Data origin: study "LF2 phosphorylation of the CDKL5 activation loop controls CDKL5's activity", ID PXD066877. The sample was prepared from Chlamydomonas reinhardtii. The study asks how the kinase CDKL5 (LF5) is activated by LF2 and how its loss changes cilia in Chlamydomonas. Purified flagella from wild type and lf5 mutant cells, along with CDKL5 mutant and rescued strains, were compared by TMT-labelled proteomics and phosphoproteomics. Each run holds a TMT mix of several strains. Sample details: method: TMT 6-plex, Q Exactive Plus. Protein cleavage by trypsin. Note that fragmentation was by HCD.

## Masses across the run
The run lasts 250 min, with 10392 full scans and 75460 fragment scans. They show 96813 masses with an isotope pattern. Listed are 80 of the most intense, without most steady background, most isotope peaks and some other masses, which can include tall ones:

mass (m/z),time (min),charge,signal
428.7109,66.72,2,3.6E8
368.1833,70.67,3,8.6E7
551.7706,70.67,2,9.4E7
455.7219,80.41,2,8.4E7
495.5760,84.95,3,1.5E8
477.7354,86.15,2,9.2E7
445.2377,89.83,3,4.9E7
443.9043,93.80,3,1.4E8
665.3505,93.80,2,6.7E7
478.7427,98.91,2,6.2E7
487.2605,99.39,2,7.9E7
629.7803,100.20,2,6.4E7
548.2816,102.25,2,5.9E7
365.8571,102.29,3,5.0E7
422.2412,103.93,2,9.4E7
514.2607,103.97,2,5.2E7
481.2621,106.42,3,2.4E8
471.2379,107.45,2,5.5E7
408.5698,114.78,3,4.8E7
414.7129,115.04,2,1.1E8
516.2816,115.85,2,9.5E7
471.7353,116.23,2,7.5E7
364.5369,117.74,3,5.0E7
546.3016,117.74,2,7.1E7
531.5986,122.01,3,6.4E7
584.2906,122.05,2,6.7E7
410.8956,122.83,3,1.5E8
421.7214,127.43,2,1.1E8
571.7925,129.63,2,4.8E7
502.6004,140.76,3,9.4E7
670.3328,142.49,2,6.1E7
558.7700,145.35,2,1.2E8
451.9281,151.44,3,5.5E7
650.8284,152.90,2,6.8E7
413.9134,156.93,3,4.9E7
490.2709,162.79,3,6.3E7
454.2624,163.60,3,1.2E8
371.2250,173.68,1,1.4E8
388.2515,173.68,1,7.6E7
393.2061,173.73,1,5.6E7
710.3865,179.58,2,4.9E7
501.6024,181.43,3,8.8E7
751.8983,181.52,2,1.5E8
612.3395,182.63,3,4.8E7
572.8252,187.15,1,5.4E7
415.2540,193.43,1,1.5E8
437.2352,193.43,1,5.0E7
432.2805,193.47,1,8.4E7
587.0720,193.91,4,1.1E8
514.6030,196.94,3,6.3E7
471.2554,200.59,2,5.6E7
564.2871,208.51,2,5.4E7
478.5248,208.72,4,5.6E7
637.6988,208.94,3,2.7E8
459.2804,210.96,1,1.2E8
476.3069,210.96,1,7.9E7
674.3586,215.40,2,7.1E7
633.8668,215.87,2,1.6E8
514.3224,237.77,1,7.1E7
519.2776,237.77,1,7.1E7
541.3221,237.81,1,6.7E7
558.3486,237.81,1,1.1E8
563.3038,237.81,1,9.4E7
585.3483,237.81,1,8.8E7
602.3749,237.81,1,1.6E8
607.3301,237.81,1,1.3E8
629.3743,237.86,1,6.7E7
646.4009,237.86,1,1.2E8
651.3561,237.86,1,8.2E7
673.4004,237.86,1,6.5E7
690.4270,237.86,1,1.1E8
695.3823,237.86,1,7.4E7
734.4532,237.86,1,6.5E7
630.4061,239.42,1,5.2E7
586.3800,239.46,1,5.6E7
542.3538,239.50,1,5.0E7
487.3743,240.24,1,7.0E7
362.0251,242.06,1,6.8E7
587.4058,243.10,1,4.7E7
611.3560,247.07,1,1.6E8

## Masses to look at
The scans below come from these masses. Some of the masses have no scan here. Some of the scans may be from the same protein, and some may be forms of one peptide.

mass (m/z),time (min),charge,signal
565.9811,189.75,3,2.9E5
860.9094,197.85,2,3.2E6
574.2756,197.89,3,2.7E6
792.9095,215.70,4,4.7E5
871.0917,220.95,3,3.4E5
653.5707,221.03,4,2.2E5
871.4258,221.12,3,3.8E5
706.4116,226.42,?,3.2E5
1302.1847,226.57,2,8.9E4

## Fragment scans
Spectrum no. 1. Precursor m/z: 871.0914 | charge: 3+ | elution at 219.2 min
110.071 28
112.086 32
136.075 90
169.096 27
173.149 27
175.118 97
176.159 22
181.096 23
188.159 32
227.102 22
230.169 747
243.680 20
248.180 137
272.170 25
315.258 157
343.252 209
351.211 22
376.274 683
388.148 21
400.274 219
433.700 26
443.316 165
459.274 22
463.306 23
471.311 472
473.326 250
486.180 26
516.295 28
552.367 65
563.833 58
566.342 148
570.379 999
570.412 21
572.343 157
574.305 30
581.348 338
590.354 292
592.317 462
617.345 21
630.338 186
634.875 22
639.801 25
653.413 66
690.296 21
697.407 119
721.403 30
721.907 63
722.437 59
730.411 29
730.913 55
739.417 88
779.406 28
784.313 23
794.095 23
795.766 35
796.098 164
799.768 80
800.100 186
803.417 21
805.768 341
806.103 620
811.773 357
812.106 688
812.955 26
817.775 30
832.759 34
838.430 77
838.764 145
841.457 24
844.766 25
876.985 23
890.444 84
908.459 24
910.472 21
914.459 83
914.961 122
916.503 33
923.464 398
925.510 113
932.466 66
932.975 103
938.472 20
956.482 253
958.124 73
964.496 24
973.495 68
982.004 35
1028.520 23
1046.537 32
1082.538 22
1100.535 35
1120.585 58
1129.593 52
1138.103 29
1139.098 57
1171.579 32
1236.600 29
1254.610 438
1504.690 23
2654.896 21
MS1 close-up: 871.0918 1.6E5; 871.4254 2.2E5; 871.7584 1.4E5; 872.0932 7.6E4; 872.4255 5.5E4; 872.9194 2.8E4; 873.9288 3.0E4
Suggested sequence: [TMT6plex]-LGAPEGSDGSAT[Phospho]PPRAST[Phospho]PPK[TMT6plex] (0.90); [TMT6plex]-LGAPEGSDGSAT[Phospho]PPRAS[Phospho]TPPK[TMT6plex] (0.05)
Localization is not certain.
Source protein: Uncharacterized protein (CHLRE_01g025400v5, A0A2K3E6E5)
Labelled peaks (best match):
imm R-NH3: 112.086
whole tag: 230.169
a1: 315.258
b1: 343.252
int(PPR): 351.211
y1: 376.274
b2: 400.274
a3: 443.316
b3: 471.311
y2: 473.326
int(PEGSD): 486.180
y3-H2O: 552.367
y3: 570.379
y9-H3PO4^2: 581.348
y9^2: 630.338
y4-H3PO4: 653.413
int(PPRAST[Phospho]): 690.296
b5: 697.407
y13-H3PO4^2: 779.406
y5: 838.430
b7: 841.457
b8-H2O: 938.472
b8: 956.482
b10: 1100.535
b11: 1171.579
b12-H3PO4: 1254.610

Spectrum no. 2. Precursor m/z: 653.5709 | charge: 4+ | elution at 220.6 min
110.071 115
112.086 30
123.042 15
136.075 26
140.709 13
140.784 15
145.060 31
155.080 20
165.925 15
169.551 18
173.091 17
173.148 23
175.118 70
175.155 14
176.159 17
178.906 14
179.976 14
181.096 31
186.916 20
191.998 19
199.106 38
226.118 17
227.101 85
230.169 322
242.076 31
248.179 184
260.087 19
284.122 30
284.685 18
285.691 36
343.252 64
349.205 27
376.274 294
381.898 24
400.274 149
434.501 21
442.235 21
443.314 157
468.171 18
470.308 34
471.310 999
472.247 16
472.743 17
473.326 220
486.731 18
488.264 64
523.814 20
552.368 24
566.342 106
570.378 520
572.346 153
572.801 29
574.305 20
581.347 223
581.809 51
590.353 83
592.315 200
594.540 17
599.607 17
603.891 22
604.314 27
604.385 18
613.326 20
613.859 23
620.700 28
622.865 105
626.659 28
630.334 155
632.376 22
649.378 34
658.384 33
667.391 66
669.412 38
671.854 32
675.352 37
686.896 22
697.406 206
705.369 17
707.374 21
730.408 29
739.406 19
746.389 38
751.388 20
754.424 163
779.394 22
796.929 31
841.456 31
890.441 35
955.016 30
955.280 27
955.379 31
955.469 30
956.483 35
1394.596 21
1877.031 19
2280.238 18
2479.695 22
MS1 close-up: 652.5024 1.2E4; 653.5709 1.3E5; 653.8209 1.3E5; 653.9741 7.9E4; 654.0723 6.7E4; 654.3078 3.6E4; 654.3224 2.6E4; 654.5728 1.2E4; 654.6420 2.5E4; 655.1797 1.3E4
Same neutral mass as scan 1, at another charge. The peaks in common include that scan's b3, b5, b7, b8, y1, y2, y3 and y9^2.
Suggested sequence: [TMT6plex]-LGAPEGSDGSAT[Phospho]PPRAST[Phospho]PPK[TMT6plex] (0.85); [TMT6plex]-LGAPEGSDGS[Phospho]ATPPRAST[Phospho]PPK[TMT6plex] (0.05); [TMT6plex]-LGAPEGSDGSAT[Phospho]PPRAS[Phospho]TPPK[TMT6plex] (0.05)
Localization is not certain.
Source protein: Uncharacterized protein (CHLRE_01g025400v5, A0A2K3E6E5)
Labelled peaks (best match):
imm R-NH3: 112.086
int(GS): 145.060
int(PE-CO): 199.106
int(GAP): 226.118
int(PE): 227.101
whole tag: 230.169
int(GSD-H2O): 242.076
int(GSD): 260.087
int(PEG): 284.122
y3^2: 285.691
b1: 343.252
y1: 376.274
b2: 400.274
a3: 443.314
b3: 471.310
y2: 473.326
y3-H2O: 552.368
y3: 570.378
y8-H2O^2: 572.801
y9-H3PO4^2: 581.347
y8^2: 581.809
y9^2: 630.334
a5: 669.412
y10-H3PO4^2: 671.854
b5: 697.406
y11-H3PO4^2: 707.374
y4: 751.388
b6: 754.424
y13-H3PO4^2: 779.394
b7: 841.456
b8: 956.483

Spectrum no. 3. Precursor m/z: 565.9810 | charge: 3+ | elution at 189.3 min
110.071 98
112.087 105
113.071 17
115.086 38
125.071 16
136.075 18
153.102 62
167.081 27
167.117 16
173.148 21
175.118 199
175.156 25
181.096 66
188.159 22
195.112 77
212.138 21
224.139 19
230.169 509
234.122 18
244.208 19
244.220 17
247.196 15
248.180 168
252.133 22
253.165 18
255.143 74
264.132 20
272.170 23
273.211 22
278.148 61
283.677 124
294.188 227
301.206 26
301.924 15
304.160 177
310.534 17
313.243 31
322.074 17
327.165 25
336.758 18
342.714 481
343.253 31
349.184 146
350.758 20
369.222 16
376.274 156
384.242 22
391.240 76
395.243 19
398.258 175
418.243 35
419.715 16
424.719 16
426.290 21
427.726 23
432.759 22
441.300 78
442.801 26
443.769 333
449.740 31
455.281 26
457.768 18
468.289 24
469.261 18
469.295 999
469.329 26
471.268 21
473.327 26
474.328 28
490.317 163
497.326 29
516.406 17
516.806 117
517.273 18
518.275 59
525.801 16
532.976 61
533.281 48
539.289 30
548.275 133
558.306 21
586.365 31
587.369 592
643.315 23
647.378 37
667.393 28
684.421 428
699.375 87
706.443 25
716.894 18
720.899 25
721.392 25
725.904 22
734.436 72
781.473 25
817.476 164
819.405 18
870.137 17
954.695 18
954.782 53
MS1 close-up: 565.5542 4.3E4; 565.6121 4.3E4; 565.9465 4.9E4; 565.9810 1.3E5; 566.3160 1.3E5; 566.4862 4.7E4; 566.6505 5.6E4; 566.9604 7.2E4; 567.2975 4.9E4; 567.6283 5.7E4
Suggested sequence: [TMT6plex]-PAAPPAT[Phospho]PPPNK[TMT6plex] (0.99)
Source protein: Uncharacterized protein (CHLRE_01g025400v5, A0A2K3E6E5)
Labelled peaks:
int(PP-CO): 167.117
int(PP): 195.112
whole tag: 230.169
y3^2: 294.188
y4^2: 342.714
y1: 376.274
y5^2: 391.240
b2: 398.258
y6-H3PO4^2: 432.759
a3: 441.300
b3: 469.295
y2: 490.317
y8-H3PO4^2: 516.806
y3: 587.369
y4-NH3: 667.393
y4: 684.421
a6: 706.443
b6: 734.436
y5: 781.473
b7-H3PO4: 817.476

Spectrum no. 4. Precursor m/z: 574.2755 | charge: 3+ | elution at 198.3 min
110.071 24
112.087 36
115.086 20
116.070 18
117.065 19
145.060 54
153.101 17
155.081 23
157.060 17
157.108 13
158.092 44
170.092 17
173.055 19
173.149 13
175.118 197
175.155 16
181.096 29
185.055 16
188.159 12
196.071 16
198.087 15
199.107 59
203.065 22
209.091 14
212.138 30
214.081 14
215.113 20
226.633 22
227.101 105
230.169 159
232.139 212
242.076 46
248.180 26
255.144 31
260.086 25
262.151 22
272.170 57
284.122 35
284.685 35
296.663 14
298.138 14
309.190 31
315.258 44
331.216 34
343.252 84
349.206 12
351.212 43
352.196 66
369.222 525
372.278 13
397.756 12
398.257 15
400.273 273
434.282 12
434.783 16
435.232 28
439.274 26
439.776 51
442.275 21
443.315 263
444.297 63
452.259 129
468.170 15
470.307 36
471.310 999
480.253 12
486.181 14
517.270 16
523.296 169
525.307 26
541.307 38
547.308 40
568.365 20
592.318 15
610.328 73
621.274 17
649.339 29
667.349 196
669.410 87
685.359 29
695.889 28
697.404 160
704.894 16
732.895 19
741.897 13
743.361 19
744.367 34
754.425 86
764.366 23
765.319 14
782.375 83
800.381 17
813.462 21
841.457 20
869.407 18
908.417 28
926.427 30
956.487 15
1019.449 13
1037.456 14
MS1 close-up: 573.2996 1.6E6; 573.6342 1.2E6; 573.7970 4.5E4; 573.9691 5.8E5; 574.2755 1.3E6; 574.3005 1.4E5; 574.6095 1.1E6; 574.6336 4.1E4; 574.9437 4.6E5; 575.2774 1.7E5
Compared with scan 1, the neutral mass is about 890.45 Da lighter. Recurring here: scan 1's b1, b2, b3, b5, b7 and b8.
Suggested sequence: [TMT6plex]-LGAPEGSDGSAT[Phospho]PPR (0.99)
Source protein: Uncharacterized protein (CHLRE_01g025400v5, A0A2K3E6E5)
Labelled peaks:
imm R-NH3: 112.087
int(GS-CO): 117.065
int(GS): 145.060
y1-H2O: 157.108
y1-NH3: 158.092
int(DG): 173.055
y1: 175.118
int(SD-H2O): 185.055
int(PE-CO): 199.107
int(SD): 203.065
int(PE-H2O): 209.091
y4-H3PO4^2: 226.633
int(PE): 227.101
whole tag: 230.169
int(GSD-H2O): 242.076
y2-NH3: 255.144
int(GSD): 260.086
y5-H3PO4^2: 262.151
y2: 272.170
int(PEG): 284.122
int(APE): 298.138
a1: 315.258
b1: 343.252
y3-H2O: 351.212
y3-NH3: 352.196
y3: 369.222
a2: 372.278
b2: 400.273
a3: 443.315
y4-H3PO4: 452.259
b3: 471.310
int(PEGSD): 486.181
y5-H3PO4: 523.296
b4: 568.365
y6-H3PO4: 610.328
y5: 621.274
y7-H3PO4: 667.349
a5: 669.410
b5: 697.404
b6: 754.425
y7: 765.319
y8-H3PO4: 782.375
a7: 813.462
b7: 841.457
y9-H3PO4: 869.407
y10-H3PO4: 926.427
b8: 956.487

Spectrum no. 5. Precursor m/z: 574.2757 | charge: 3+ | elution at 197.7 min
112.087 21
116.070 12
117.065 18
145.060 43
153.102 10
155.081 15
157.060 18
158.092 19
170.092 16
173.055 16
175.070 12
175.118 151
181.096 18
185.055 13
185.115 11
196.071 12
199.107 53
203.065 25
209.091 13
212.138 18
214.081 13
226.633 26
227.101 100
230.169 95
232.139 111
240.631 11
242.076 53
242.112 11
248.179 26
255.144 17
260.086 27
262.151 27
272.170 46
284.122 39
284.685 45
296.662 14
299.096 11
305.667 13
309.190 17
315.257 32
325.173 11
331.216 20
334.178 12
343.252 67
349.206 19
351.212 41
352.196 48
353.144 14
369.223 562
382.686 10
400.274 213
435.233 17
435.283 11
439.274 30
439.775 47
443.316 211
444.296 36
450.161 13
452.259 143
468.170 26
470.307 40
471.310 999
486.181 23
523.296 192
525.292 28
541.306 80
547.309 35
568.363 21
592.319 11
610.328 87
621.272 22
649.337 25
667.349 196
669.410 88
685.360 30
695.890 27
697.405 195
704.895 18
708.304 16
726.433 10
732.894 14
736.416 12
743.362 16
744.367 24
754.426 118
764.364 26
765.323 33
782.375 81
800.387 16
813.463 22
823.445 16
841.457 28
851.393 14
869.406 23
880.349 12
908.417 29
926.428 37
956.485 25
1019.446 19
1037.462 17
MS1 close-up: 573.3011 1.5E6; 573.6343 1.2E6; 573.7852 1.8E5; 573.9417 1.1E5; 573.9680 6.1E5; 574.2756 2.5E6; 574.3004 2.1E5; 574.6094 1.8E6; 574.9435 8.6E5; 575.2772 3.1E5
Same precursor as scan 4. The peaks in common include scan 4's b6, b7, b8, y1, y2, y3, y5 and y7.
Suggested sequence: [TMT6plex]-LGAPEGSDGSAT[Phospho]PPR (0.99)
Source protein: Uncharacterized protein (CHLRE_01g025400v5, A0A2K3E6E5)
Labelled peaks:
imm R-NH3: 112.087
int(GS-CO): 117.065
int(GS): 145.060
y1-NH3: 158.092
int(DG): 173.055
int(SD-CO): 175.070
y1: 175.118
int(SD-H2O): 185.055
y3^2: 185.115
int(PE-CO): 199.107
int(SD): 203.065
int(PE-H2O): 209.091
y4-H3PO4^2: 226.633
int(PE): 227.101
whole tag: 230.169
int(GSD-H2O): 242.076
y2-NH3: 255.144
int(GSD): 260.086
y5-H3PO4^2: 262.151
y2: 272.170
int(PEG): 284.122
y6-H3PO4^2: 305.667
a1: 315.257
y7-H3PO4^2: 334.178
b1: 343.252
y3-H2O: 351.212
y3-NH3: 352.196
y3: 369.223
b2: 400.274
a3: 443.316
y4-H3PO4: 452.259
b3: 471.310
int(PEGSD): 486.181
y5-H3PO4: 523.296
b4: 568.363
y6-H3PO4: 610.328
y5: 621.272
y7-H3PO4: 667.349
a5: 669.410
b5: 697.405
y6: 708.304
a6: 726.433
b6-H2O: 736.416
b6: 754.426
y7: 765.323
y8-H3PO4: 782.375
a7: 813.463
b7-H2O: 823.445
b7: 841.457
y9-H3PO4: 869.406
y8: 880.349
y10-H3PO4: 926.428
b8: 956.485

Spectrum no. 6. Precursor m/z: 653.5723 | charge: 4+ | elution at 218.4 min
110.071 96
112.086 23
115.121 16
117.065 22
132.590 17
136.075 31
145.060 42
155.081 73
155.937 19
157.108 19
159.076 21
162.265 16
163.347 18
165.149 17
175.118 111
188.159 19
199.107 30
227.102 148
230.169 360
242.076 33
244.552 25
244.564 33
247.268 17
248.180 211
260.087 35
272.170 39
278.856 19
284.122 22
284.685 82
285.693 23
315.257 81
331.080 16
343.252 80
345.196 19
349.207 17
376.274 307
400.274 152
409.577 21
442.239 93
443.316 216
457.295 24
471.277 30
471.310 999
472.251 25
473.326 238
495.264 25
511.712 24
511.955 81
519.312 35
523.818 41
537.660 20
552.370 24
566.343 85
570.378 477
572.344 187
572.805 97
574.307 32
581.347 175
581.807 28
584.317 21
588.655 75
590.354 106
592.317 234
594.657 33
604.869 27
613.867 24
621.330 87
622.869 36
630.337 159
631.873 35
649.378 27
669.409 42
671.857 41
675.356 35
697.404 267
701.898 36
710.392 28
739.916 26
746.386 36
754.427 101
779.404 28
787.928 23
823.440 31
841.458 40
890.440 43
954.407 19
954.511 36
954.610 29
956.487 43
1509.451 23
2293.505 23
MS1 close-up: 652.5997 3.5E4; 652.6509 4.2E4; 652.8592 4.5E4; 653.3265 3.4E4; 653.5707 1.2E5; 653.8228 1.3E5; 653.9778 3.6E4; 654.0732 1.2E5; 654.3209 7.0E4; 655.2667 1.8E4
Same precursor as scan 2, but 2 min earlier. Recurring here: scan 2's b7, b8, y1, y2, y3, y3^2, y8^2 and y9^2.
Suggested sequence: [TMT6plex]-LGAPEGSDGSAT[Phospho]PPRAST[Phospho]PPK[TMT6plex] (0.55); [TMT6plex]-LGAPEGSDGS[Phospho]ATPPRAST[Phospho]PPK[TMT6plex] (0.20); [TMT6plex]-LGAPEGSDGSAT[Phospho]PPRAS[Phospho]TPPK[TMT6plex] (0.15); [TMT6plex]-LGAPEGSDGS[Phospho]ATPPRAS[Phospho]TPPK[TMT6plex] (0.05)
Localization is not certain.
Source protein: Uncharacterized protein (CHLRE_01g025400v5, A0A2K3E6E5)
Labelled peaks (best match):
imm R-NH3: 112.086
int(GS-CO): 117.065
int(GS): 145.060
int(SA): 159.076
int(PE-CO): 199.107
int(PE): 227.102
whole tag: 230.169
int(GSD-H2O): 242.076
int(GSD): 260.087
int(PEG): 284.122
y3^2: 285.693
a1: 315.257
b1: 343.252
y1: 376.274
b2: 400.274
a3: 443.316
b3: 471.310
y2: 473.326
y3-H2O: 552.370
y3: 570.378
y8-H2O^2: 572.805
y9-H3PO4^2: 581.347
y8^2: 581.807
y9-H2O^2: 621.330
y9^2: 630.337
a5: 669.409
y10-H3PO4^2: 671.857
b5: 697.404
b6: 754.427
y13-H3PO4^2: 779.404
b7-H2O: 823.440
b7: 841.458
b8: 956.487

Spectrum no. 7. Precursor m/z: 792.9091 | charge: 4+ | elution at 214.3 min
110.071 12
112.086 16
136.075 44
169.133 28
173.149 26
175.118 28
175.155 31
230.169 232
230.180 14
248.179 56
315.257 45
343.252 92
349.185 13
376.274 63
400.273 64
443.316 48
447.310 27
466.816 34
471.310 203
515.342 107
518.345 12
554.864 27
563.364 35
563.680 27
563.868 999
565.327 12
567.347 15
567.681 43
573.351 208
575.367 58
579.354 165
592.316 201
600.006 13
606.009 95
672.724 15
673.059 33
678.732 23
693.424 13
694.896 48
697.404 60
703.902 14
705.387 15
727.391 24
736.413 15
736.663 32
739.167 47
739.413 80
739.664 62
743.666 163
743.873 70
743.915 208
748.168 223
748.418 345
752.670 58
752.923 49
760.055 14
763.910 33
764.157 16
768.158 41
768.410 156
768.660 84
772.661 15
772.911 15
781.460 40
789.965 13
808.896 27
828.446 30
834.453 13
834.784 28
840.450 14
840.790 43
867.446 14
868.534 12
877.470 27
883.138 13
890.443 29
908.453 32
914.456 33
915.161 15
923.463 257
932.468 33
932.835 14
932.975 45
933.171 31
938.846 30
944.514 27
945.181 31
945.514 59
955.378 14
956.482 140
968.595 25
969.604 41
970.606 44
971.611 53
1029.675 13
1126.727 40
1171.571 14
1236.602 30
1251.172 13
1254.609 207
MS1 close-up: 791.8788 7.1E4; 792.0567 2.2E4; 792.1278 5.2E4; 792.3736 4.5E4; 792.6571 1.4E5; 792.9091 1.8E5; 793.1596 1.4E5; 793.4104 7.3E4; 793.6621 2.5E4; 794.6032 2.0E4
Suggested sequence: [TMT6plex]-LGAPEGSDGSAT[Phospho]PPRAST[Phospho]PPK[TMT6plex]GAAK[TMT6plex] selected as M+1 (0.65); [TMT6plex]-LGAPEGSDGSAT[Phospho]PPRAS[Phospho]TPPK[TMT6plex]GAAK[TMT6plex] selected as M+1 (0.15); [TMT6plex]-LGAPEGSDGSATPPRAS[Phospho]T[Phospho]PPK[TMT6plex]GAAK[TMT6plex] selected as M+1 (0.10)
Localization is not certain.
Source protein: Uncharacterized protein (CHLRE_01g025400v5, A0A2K3E6E5)
Labelled peaks (best match):
imm R-NH3: 112.086
whole tag: 230.169
a1: 315.257
b1: 343.252
y1: 376.274
b2: 400.273
a3: 443.316
y2: 447.310
y5^2: 466.816
b3: 471.310
y6^2: 515.342
y3: 518.345
y7^2: 563.868
y4: 575.367
y13^3: 606.009
b5: 697.404
b6-H2O: 736.413
prec-H3PO4^4: 768.158
prec-H3PO4^4 iso1: 768.410
prec-H3PO4^4 iso2: 768.660
b8: 956.482
y6: 1029.675
y7: 1126.727
b11: 1171.571
b12-H3PO4: 1254.609

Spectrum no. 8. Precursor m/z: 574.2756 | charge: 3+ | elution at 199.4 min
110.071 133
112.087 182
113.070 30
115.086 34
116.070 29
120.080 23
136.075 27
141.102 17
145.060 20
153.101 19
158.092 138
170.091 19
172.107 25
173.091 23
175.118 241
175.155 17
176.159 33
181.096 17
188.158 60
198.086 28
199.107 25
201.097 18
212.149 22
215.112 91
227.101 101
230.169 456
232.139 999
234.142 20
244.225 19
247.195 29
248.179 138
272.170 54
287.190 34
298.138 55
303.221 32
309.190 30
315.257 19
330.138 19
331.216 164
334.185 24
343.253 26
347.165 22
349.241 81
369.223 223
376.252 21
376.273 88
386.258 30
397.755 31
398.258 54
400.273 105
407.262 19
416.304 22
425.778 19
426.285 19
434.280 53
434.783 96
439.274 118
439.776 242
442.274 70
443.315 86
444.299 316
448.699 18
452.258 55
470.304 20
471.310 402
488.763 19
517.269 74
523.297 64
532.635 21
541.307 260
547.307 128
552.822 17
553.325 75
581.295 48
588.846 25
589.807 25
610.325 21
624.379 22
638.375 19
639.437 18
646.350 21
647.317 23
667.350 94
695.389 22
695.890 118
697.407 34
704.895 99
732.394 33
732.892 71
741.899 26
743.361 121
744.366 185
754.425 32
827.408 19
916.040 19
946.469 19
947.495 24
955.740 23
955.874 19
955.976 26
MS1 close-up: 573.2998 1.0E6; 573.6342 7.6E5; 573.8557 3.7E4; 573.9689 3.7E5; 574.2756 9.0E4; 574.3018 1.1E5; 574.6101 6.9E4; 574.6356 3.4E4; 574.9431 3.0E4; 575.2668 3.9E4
Same precursor as scan 5, but 2 min later. Shared peaks include scan 5's b1, b2, b3, b5, b6, y1, y2 and y3.
Suggested sequence: [TMT6plex]-LGAPEGSDGSAT[Phospho]PPR (0.75); [TMT6plex]-LGAPEGSDGS[Phospho]ATPPR (0.20)
Localization is not certain.
Source protein: Uncharacterized protein (CHLRE_01g025400v5, A0A2K3E6E5)
Labelled peaks (best match):
imm R-NH3: 112.087
y1-NH3: 158.092
y1: 175.118
whole tag: 230.169
y2: 272.170
int(APE): 298.138
a1: 315.257
b1: 343.253
y3: 369.223
b2: 400.273
a3: 443.315
y4-H3PO4: 452.258
b3: 471.310
y5-H3PO4: 523.297
y6-H3PO4: 610.325
y7-H3PO4: 667.350
b5: 697.407
b6: 754.425

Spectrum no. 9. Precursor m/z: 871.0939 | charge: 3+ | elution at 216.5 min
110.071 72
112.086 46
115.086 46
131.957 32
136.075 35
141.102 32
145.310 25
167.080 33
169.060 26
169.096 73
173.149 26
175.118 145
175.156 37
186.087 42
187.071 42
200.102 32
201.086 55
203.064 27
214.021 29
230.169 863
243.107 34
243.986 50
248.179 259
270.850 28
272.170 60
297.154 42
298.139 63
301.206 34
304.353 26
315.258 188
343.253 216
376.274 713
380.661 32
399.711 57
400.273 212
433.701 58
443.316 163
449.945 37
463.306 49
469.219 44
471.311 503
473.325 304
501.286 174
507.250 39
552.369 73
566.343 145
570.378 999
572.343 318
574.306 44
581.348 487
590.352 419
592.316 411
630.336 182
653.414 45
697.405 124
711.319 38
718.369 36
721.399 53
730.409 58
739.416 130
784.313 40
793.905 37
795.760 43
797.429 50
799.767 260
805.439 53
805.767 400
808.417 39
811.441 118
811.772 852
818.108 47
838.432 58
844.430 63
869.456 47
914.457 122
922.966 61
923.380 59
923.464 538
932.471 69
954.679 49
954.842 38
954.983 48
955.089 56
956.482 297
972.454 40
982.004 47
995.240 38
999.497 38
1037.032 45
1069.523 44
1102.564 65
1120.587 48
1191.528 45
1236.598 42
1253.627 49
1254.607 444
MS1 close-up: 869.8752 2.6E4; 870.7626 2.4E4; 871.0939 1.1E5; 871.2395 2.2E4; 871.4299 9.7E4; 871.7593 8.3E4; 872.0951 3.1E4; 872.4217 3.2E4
Suggested sequence: [TMT6plex]-LGAPEGSDGSAT[Phospho]PPRAST[Phospho]PPK[TMT6plex] (0.40); [TMT6plex]-LGAPEGS[Phospho]DGSATPPRAST[Phospho]PPK[TMT6plex] (0.35); [TMT6plex]-LGAPEGSDGS[Phospho]ATPPRAST[Phospho]PPK[TMT6plex] (0.15)
Localization is not certain.
Source protein: Uncharacterized protein (CHLRE_01g025400v5, A0A2K3E6E5)
Labelled peaks (best match):
imm R-NH3: 112.086
whole tag: 230.169
int(APE): 298.139
a1: 315.258
b1: 343.253
y1: 376.274
b2: 400.273
a3: 443.316
b3: 471.311
y2: 473.325
y3-H2O: 552.369
y3: 570.378
y9-H3PO4^2: 581.348
y9^2: 630.336
y4-H3PO4: 653.414
b5: 697.405
b8: 956.482
b18-H3PO4^2: 972.454
b12-H3PO4: 1254.607

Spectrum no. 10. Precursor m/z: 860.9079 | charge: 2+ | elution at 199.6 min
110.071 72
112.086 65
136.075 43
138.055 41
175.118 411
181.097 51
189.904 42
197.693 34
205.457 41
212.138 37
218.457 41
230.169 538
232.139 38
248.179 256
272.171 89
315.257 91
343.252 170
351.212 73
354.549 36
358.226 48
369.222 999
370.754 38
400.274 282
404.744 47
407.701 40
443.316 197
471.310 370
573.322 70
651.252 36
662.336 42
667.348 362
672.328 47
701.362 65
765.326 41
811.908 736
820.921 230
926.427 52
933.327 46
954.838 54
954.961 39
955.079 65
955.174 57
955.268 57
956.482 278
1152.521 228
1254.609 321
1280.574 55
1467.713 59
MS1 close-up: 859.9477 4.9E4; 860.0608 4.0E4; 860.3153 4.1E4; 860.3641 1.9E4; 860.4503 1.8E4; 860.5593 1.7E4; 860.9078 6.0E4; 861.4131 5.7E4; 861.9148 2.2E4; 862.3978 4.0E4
Same neutral mass as scan 4, at another charge. The peaks in common include scan 4's b1, b2, b3, b8, y1, y2, y3 and y7.
Suggested sequence: [TMT6plex]-LGAPEGSDGSAT[Phospho]PPR (0.90); [TMT6plex]-LGAPEGSDGS[Phospho]ATPPR (0.05)
Localization is not certain.
Source protein: Uncharacterized protein (CHLRE_01g025400v5, A0A2K3E6E5)
Labelled peaks (best match):
imm R-NH3: 112.086
y1: 175.118
whole tag: 230.169
y2: 272.171
a1: 315.257
b1: 343.252
y3-H2O: 351.212
y3: 369.222
b2: 400.274
a3: 443.316
b3: 471.310
y7-H3PO4: 667.348
y7: 765.326
y10-H3PO4: 926.427
b8: 956.482
y12-H3PO4: 1152.521
b12-H3PO4: 1254.609
y14-H3PO4: 1280.574

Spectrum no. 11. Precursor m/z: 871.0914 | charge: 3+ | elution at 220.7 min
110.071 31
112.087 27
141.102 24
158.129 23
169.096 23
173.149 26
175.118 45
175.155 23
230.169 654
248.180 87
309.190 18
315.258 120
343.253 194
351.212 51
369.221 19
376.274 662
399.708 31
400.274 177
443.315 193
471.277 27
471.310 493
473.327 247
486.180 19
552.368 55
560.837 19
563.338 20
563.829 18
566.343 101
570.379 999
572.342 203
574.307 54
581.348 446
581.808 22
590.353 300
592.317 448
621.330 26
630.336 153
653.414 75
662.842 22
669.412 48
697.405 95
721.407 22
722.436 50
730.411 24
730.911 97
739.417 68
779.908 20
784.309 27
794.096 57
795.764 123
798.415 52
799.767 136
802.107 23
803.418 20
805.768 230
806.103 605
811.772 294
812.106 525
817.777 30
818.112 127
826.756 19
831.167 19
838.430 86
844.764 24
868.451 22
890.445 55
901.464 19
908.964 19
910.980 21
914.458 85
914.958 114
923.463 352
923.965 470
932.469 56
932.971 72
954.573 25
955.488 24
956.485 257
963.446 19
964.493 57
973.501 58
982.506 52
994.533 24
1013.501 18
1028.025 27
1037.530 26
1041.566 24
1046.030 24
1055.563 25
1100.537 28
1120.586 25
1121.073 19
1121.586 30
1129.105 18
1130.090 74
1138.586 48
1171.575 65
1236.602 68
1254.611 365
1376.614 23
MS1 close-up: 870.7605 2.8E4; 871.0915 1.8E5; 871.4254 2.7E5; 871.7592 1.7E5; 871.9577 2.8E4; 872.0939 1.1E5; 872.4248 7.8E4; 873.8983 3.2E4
The same precursor as scan 1, but 2 min later. Recurring here: scan 1's b8, b10, b11, y1, y2, y3, y5 and y9^2.
Suggested sequence: [TMT6plex]-LGAPEGSDGSAT[Phospho]PPRAST[Phospho]PPK[TMT6plex] (0.90); [TMT6plex]-LGAPEGSDGSAT[Phospho]PPRAS[Phospho]TPPK[TMT6plex] (0.05)
Localization is not certain.
Source protein: Uncharacterized protein (CHLRE_01g025400v5, A0A2K3E6E5)
Labelled peaks (best match):
imm R-NH3: 112.087
int(AP-CO): 141.102
int(AP): 169.096
whole tag: 230.169
a1: 315.258
b1: 343.253
int(PPR): 351.212
y1: 376.274
b2: 400.274
a3: 443.315
b3: 471.310
y2: 473.327
int(PEGSD): 486.180
y3-H2O: 552.368
y3: 570.379
y9-H3PO4^2: 581.348
y8^2: 581.808
y9-H2O^2: 621.330
y9^2: 630.336
y4-H3PO4: 653.414
a5: 669.412
b5: 697.405
y5: 838.430
b8: 956.485
b9: 1013.501
b10: 1100.537
b11: 1171.575
b12-H3PO4: 1254.611

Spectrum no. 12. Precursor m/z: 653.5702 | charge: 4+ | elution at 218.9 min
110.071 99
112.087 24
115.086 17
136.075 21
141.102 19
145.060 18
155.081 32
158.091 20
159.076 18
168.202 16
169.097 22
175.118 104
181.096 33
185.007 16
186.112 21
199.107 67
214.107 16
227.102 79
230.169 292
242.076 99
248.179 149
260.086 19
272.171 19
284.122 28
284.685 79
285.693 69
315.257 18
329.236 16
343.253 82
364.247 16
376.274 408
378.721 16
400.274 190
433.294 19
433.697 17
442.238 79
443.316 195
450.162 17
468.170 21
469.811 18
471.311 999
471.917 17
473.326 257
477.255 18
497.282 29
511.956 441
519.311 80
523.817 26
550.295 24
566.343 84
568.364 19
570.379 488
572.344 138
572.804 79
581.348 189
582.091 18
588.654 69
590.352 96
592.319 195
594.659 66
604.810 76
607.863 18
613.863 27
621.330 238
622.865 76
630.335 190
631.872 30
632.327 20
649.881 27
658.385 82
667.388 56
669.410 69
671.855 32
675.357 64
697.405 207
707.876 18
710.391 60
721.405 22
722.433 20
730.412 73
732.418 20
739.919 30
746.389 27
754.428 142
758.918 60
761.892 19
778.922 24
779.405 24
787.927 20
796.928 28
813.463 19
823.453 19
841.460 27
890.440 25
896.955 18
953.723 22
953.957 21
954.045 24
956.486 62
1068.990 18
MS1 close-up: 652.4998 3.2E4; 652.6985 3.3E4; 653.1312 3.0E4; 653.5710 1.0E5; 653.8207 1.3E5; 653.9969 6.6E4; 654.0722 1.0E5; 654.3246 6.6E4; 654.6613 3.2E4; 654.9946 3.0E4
Suggested sequence: [TMT6plex]-LGAPEGSDGS[Phospho]ATPPRAST[Phospho]PPK[TMT6plex] (0.45); [TMT6plex]-LGAPEGSDGSAT[Phospho]PPRAST[Phospho]PPK[TMT6plex] (0.25); [TMT6plex]-LGAPEGSDGS[Phospho]ATPPRAS[Phospho]TPPK[TMT6plex] (0.15); [TMT6plex]-LGAPEGSDGSAT[Phospho]PPRAS[Phospho]TPPK[TMT6plex] (0.05)
Localization is not certain.
Source protein: Uncharacterized protein (CHLRE_01g025400v5, A0A2K3E6E5)
Labelled peaks (best match):
imm R-NH3: 112.087
int(AP-CO): 141.102
int(GS): 145.060
int(AS): 159.076
int(AP): 169.097
int(TP-H2O): 181.096
int(TP): 199.107
int(PE): 227.102
whole tag: 230.169
int(GSD-H2O): 242.076
int(GSD): 260.086
int(PEG): 284.122
y3^2: 285.693
a1: 315.257
b1: 343.253
y1: 376.274
b2: 400.274
a3: 443.316
b3: 471.311
y2: 473.326
b4: 568.364
y3: 570.379
y8-H2O^2: 572.804
y9-H3PO4^2: 581.348
y9-H2O^2: 621.330
y9^2: 630.335
y10-H3PO4^2: 631.872
y11-H3PO4^2: 667.388
a5: 669.410
y10-H2O^2: 671.855
b5: 697.405
b6: 754.428
y13-H3PO4^2: 779.405
a7: 813.463
b7-H2O: 823.453
b7: 841.460
b8: 956.486

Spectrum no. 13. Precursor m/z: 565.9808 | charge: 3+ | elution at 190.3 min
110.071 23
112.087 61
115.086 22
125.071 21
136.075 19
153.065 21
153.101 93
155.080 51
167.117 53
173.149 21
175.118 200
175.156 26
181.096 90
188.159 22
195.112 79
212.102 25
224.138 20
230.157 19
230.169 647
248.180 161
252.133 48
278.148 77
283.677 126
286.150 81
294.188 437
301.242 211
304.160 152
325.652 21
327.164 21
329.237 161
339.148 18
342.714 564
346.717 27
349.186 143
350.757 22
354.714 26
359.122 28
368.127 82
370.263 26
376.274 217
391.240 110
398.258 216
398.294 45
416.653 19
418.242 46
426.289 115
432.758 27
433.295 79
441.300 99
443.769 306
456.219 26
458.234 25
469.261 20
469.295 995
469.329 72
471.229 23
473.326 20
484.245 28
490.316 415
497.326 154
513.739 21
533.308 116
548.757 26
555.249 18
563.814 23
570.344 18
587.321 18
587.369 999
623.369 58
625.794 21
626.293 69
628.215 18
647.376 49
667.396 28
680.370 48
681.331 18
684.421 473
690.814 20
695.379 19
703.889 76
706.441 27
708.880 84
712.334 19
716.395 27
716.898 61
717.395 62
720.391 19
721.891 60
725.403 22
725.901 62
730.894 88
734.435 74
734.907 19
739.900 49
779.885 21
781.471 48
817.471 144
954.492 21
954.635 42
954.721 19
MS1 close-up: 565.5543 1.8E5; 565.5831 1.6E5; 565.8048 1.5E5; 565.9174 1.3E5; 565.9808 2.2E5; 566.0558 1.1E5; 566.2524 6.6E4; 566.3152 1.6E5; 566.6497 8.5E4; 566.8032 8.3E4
Same precursor as scan 3. Recurring here: scan 3's y1, y2, y3, y3^2, y4, y4^2, y5 and y5^2.
Suggested sequence: [TMT6plex]-PAAPPAT[Phospho]PPPNK[TMT6plex] (0.99)
Source protein: Uncharacterized protein (CHLRE_01g025400v5, A0A2K3E6E5)
Labelled peaks:
int(PP-CO): 167.117
int(PP): 195.112
int(PN): 212.102
whole tag: 230.169
y3^2: 294.188
y4^2: 342.714
a2: 370.263
y1: 376.274
y5^2: 391.240
b2: 398.258
y6-H3PO4^2: 432.758
a3: 441.300
b3: 469.295
y2: 490.316
y3-NH3: 570.344
y3: 587.369
y4-NH3: 667.396
y4: 684.421
a6: 706.441
b6: 734.435
y5: 781.471
b7-H3PO4: 817.471

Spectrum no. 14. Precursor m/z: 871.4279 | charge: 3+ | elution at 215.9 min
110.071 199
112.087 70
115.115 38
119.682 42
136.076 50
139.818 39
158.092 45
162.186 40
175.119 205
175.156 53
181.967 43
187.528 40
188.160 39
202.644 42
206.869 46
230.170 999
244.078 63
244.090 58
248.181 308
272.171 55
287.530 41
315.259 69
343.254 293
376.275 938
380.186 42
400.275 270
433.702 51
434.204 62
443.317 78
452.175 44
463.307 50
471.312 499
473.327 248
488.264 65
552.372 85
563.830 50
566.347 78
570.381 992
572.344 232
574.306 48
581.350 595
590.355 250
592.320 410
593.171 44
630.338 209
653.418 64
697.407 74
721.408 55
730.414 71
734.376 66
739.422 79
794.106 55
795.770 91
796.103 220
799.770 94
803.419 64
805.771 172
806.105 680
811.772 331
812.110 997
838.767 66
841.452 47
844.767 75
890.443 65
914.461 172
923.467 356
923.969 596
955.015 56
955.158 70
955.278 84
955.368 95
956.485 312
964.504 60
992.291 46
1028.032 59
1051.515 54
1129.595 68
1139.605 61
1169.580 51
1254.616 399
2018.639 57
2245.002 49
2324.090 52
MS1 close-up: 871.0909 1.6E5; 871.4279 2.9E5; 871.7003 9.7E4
Suggested sequence: [TMT6plex]-LGAPEGSDGSAT[Phospho]PPRAST[Phospho]PPK[TMT6plex] selected as M+1 (0.55); [TMT6plex]-LGAPEGSDGS[Phospho]ATPPRAST[Phospho]PPK[TMT6plex] selected as M+1 (0.30); none of these (0.15)
Localization is not certain.
Source protein: Uncharacterized protein (CHLRE_01g025400v5, A0A2K3E6E5)
Labelled peaks (best match):
imm R-NH3: 112.087
whole tag: 230.170
a1: 315.259
b1: 343.254
y1: 376.275
b2: 400.275
a3: 443.317
b3: 471.312
y2: 473.327
y3-H2O: 552.372
y3: 570.381
y9-H3PO4^2: 581.350
y9^2: 630.338
y4-H3PO4: 653.418
b5: 697.407
b7: 841.452
b8: 956.485
b12-H3PO4: 1254.616

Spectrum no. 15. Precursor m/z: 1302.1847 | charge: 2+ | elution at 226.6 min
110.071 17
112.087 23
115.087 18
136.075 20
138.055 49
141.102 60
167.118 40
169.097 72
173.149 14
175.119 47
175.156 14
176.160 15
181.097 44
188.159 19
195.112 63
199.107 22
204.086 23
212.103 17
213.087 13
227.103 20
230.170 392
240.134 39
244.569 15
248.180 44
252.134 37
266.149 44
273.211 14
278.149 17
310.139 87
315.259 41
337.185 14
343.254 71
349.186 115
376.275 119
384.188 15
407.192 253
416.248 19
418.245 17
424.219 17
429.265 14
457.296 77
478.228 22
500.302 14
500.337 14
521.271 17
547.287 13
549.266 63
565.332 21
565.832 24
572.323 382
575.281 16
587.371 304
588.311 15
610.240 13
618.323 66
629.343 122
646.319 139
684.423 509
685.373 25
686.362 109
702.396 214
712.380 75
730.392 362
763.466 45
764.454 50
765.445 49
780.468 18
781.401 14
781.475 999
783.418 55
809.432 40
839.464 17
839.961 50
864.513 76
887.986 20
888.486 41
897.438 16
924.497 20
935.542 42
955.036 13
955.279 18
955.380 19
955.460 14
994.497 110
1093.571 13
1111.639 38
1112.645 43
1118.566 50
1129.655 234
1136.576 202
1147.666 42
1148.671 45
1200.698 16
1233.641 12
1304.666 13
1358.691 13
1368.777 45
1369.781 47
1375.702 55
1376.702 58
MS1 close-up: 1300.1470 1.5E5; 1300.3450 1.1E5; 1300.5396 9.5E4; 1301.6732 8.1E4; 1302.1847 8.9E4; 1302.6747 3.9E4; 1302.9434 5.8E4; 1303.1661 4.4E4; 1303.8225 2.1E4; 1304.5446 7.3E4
Suggested sequence: [TMT6plex]-LNDGTPPPDPAAPPAT[Phospho]PPPNK[TMT6plex] selected as M+1 (0.90)
Source protein: Uncharacterized protein (CHLRE_01g025400v5, A0A2K3E6E5)
Labelled peaks:
int(PA-CO): 141.102
int(PP-CO): 167.118
int(PA): 169.097
int(TP-H2O): 181.097
int(PP): 195.112
int(TP): 199.107
int(PN): 212.103
int(PD): 213.087
whole tag: 230.170
int(PAA): 240.134
int(APP): 266.149
int(PPD): 310.139
a1: 315.259
int(PAAP): 337.185
b1: 343.254
y1: 376.275
int(PPPD): 407.192
b2: 457.296
int(PPDPA): 478.228
int(PPDPAA): 549.266
b3: 572.323
int(PPPDPA): 575.281
y3: 587.371
b4: 629.343
y4: 684.423
a5: 702.396
b5-H2O: 712.380
b5: 730.392
y5-NH3: 764.454
y5: 781.475
b6-H2O: 809.432
y15-H3PO4^2: 839.464
y15-H3PO4^2 iso1: 839.961
y6-H3PO4: 864.513
y16-H3PO4^2: 887.986
y16-H3PO4^2 iso1: 888.486
b7: 924.497
y7-H3PO4: 935.542
b9-H2O: 1118.566
y9-H3PO4: 1129.655
b9: 1136.576
y10-H3PO4: 1200.698
b11: 1304.666
y12-H3PO4: 1368.777
y12-H3PO4 iso1: 1369.781
b12: 1375.702
b12 iso1: 1376.702

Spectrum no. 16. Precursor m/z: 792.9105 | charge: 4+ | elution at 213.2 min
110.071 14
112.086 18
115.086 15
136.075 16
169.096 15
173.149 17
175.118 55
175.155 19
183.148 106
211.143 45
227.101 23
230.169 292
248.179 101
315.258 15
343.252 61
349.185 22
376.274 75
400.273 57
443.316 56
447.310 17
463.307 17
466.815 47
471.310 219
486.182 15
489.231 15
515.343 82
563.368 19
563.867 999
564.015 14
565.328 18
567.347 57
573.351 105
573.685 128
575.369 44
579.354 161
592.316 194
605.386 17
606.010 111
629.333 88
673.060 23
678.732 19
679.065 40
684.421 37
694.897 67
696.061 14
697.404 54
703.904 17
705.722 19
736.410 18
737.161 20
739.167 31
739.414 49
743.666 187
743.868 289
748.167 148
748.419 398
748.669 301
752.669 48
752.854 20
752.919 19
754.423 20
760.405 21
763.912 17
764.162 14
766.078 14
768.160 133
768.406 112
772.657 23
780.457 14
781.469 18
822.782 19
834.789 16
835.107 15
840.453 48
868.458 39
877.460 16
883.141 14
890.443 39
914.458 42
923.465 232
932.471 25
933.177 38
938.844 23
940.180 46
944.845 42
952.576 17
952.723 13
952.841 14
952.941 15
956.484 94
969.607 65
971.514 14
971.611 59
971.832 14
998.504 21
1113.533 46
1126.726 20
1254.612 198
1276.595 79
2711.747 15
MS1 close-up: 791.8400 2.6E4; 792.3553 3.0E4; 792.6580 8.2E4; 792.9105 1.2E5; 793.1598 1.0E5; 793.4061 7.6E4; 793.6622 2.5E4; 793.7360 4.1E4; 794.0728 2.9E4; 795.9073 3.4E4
Suggested sequence: [TMT6plex]-LGAPEGSDGSAT[Phospho]PPRAST[Phospho]PPK[TMT6plex]GAAK[TMT6plex] selected as M+1 (0.70); [TMT6plex]-LGAPEGSDGS[Phospho]ATPPRAST[Phospho]PPK[TMT6plex]GAAK[TMT6plex] selected as M+1 (0.25)
Localization is not certain.
Source protein: Uncharacterized protein (CHLRE_01g025400v5, A0A2K3E6E5)
Labelled peaks (best match):
imm R-NH3: 112.086
whole tag: 230.169
a1: 315.258
b1: 343.252
y1: 376.274
b2: 400.273
a3: 443.316
y2: 447.310
y5^2: 466.815
b3: 471.310
int(PEGSD): 486.182
y6^2: 515.343
y7^2: 563.867
y4: 575.369
y8-H3PO4^2: 605.386
y13^3: 606.010
y10-H3PO4^2: 684.421
b5: 697.404
b6-H2O: 736.410
b6: 754.423
prec-H3PO4^4: 768.160
prec-H3PO4^4 iso1: 768.406
b8: 956.484
y7: 1126.726
b12-H3PO4: 1254.612

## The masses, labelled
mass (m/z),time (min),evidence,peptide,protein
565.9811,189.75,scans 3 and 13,[TMT6plex]-PAAPPAT[Phospho]PPPNK[TMT6plex],Uncharacterized protein (A0A2K3E6E5)
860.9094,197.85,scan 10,[TMT6plex]-LGAPEGSDGSAT[Phospho]PPR (site uncertain),Uncharacterized protein (A0A2K3E6E5)
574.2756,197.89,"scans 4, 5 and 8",[TMT6plex]-LGAPEGSDGSAT[Phospho]PPR,Uncharacterized protein (A0A2K3E6E5)
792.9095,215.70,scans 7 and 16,[TMT6plex]-LGAPEGSDGSAT[Phospho]PPRAST[Phospho]PPK[TMT6plex]GAAK[TMT6plex] selected as M+1 (site uncertain),Uncharacterized protein (A0A2K3E6E5)
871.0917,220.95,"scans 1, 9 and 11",[TMT6plex]-LGAPEGSDGSAT[Phospho]PPRAST[Phospho]PPK[TMT6plex] (site uncertain),Uncharacterized protein (A0A2K3E6E5)
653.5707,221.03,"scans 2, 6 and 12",[TMT6plex]-LGAPEGSDGSAT[Phospho]PPRAST[Phospho]PPK[TMT6plex] (site uncertain),Uncharacterized protein (A0A2K3E6E5)
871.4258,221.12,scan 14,[TMT6plex]-LGAPEGSDGSAT[Phospho]PPRAST[Phospho]PPK[TMT6plex] selected as M+1 (site uncertain),Uncharacterized protein (A0A2K3E6E5)
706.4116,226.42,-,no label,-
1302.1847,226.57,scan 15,[TMT6plex]-LNDGTPPPDPAAPPAT[Phospho]PPPNK[TMT6plex] selected as M+1,Uncharacterized protein (A0A2K3E6E5)

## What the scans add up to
- Scans 1, 2, 3, 4, 5, 6, 7, 8, 9, 10, 11, 12, 13, 14, 15 and 16: 5 peptides of Uncharacterized protein (CHLRE_01g025400v5, A0A2K3E6E5). These scans cover residues 2761-2781 and 3203-3227 of its 4929 residues.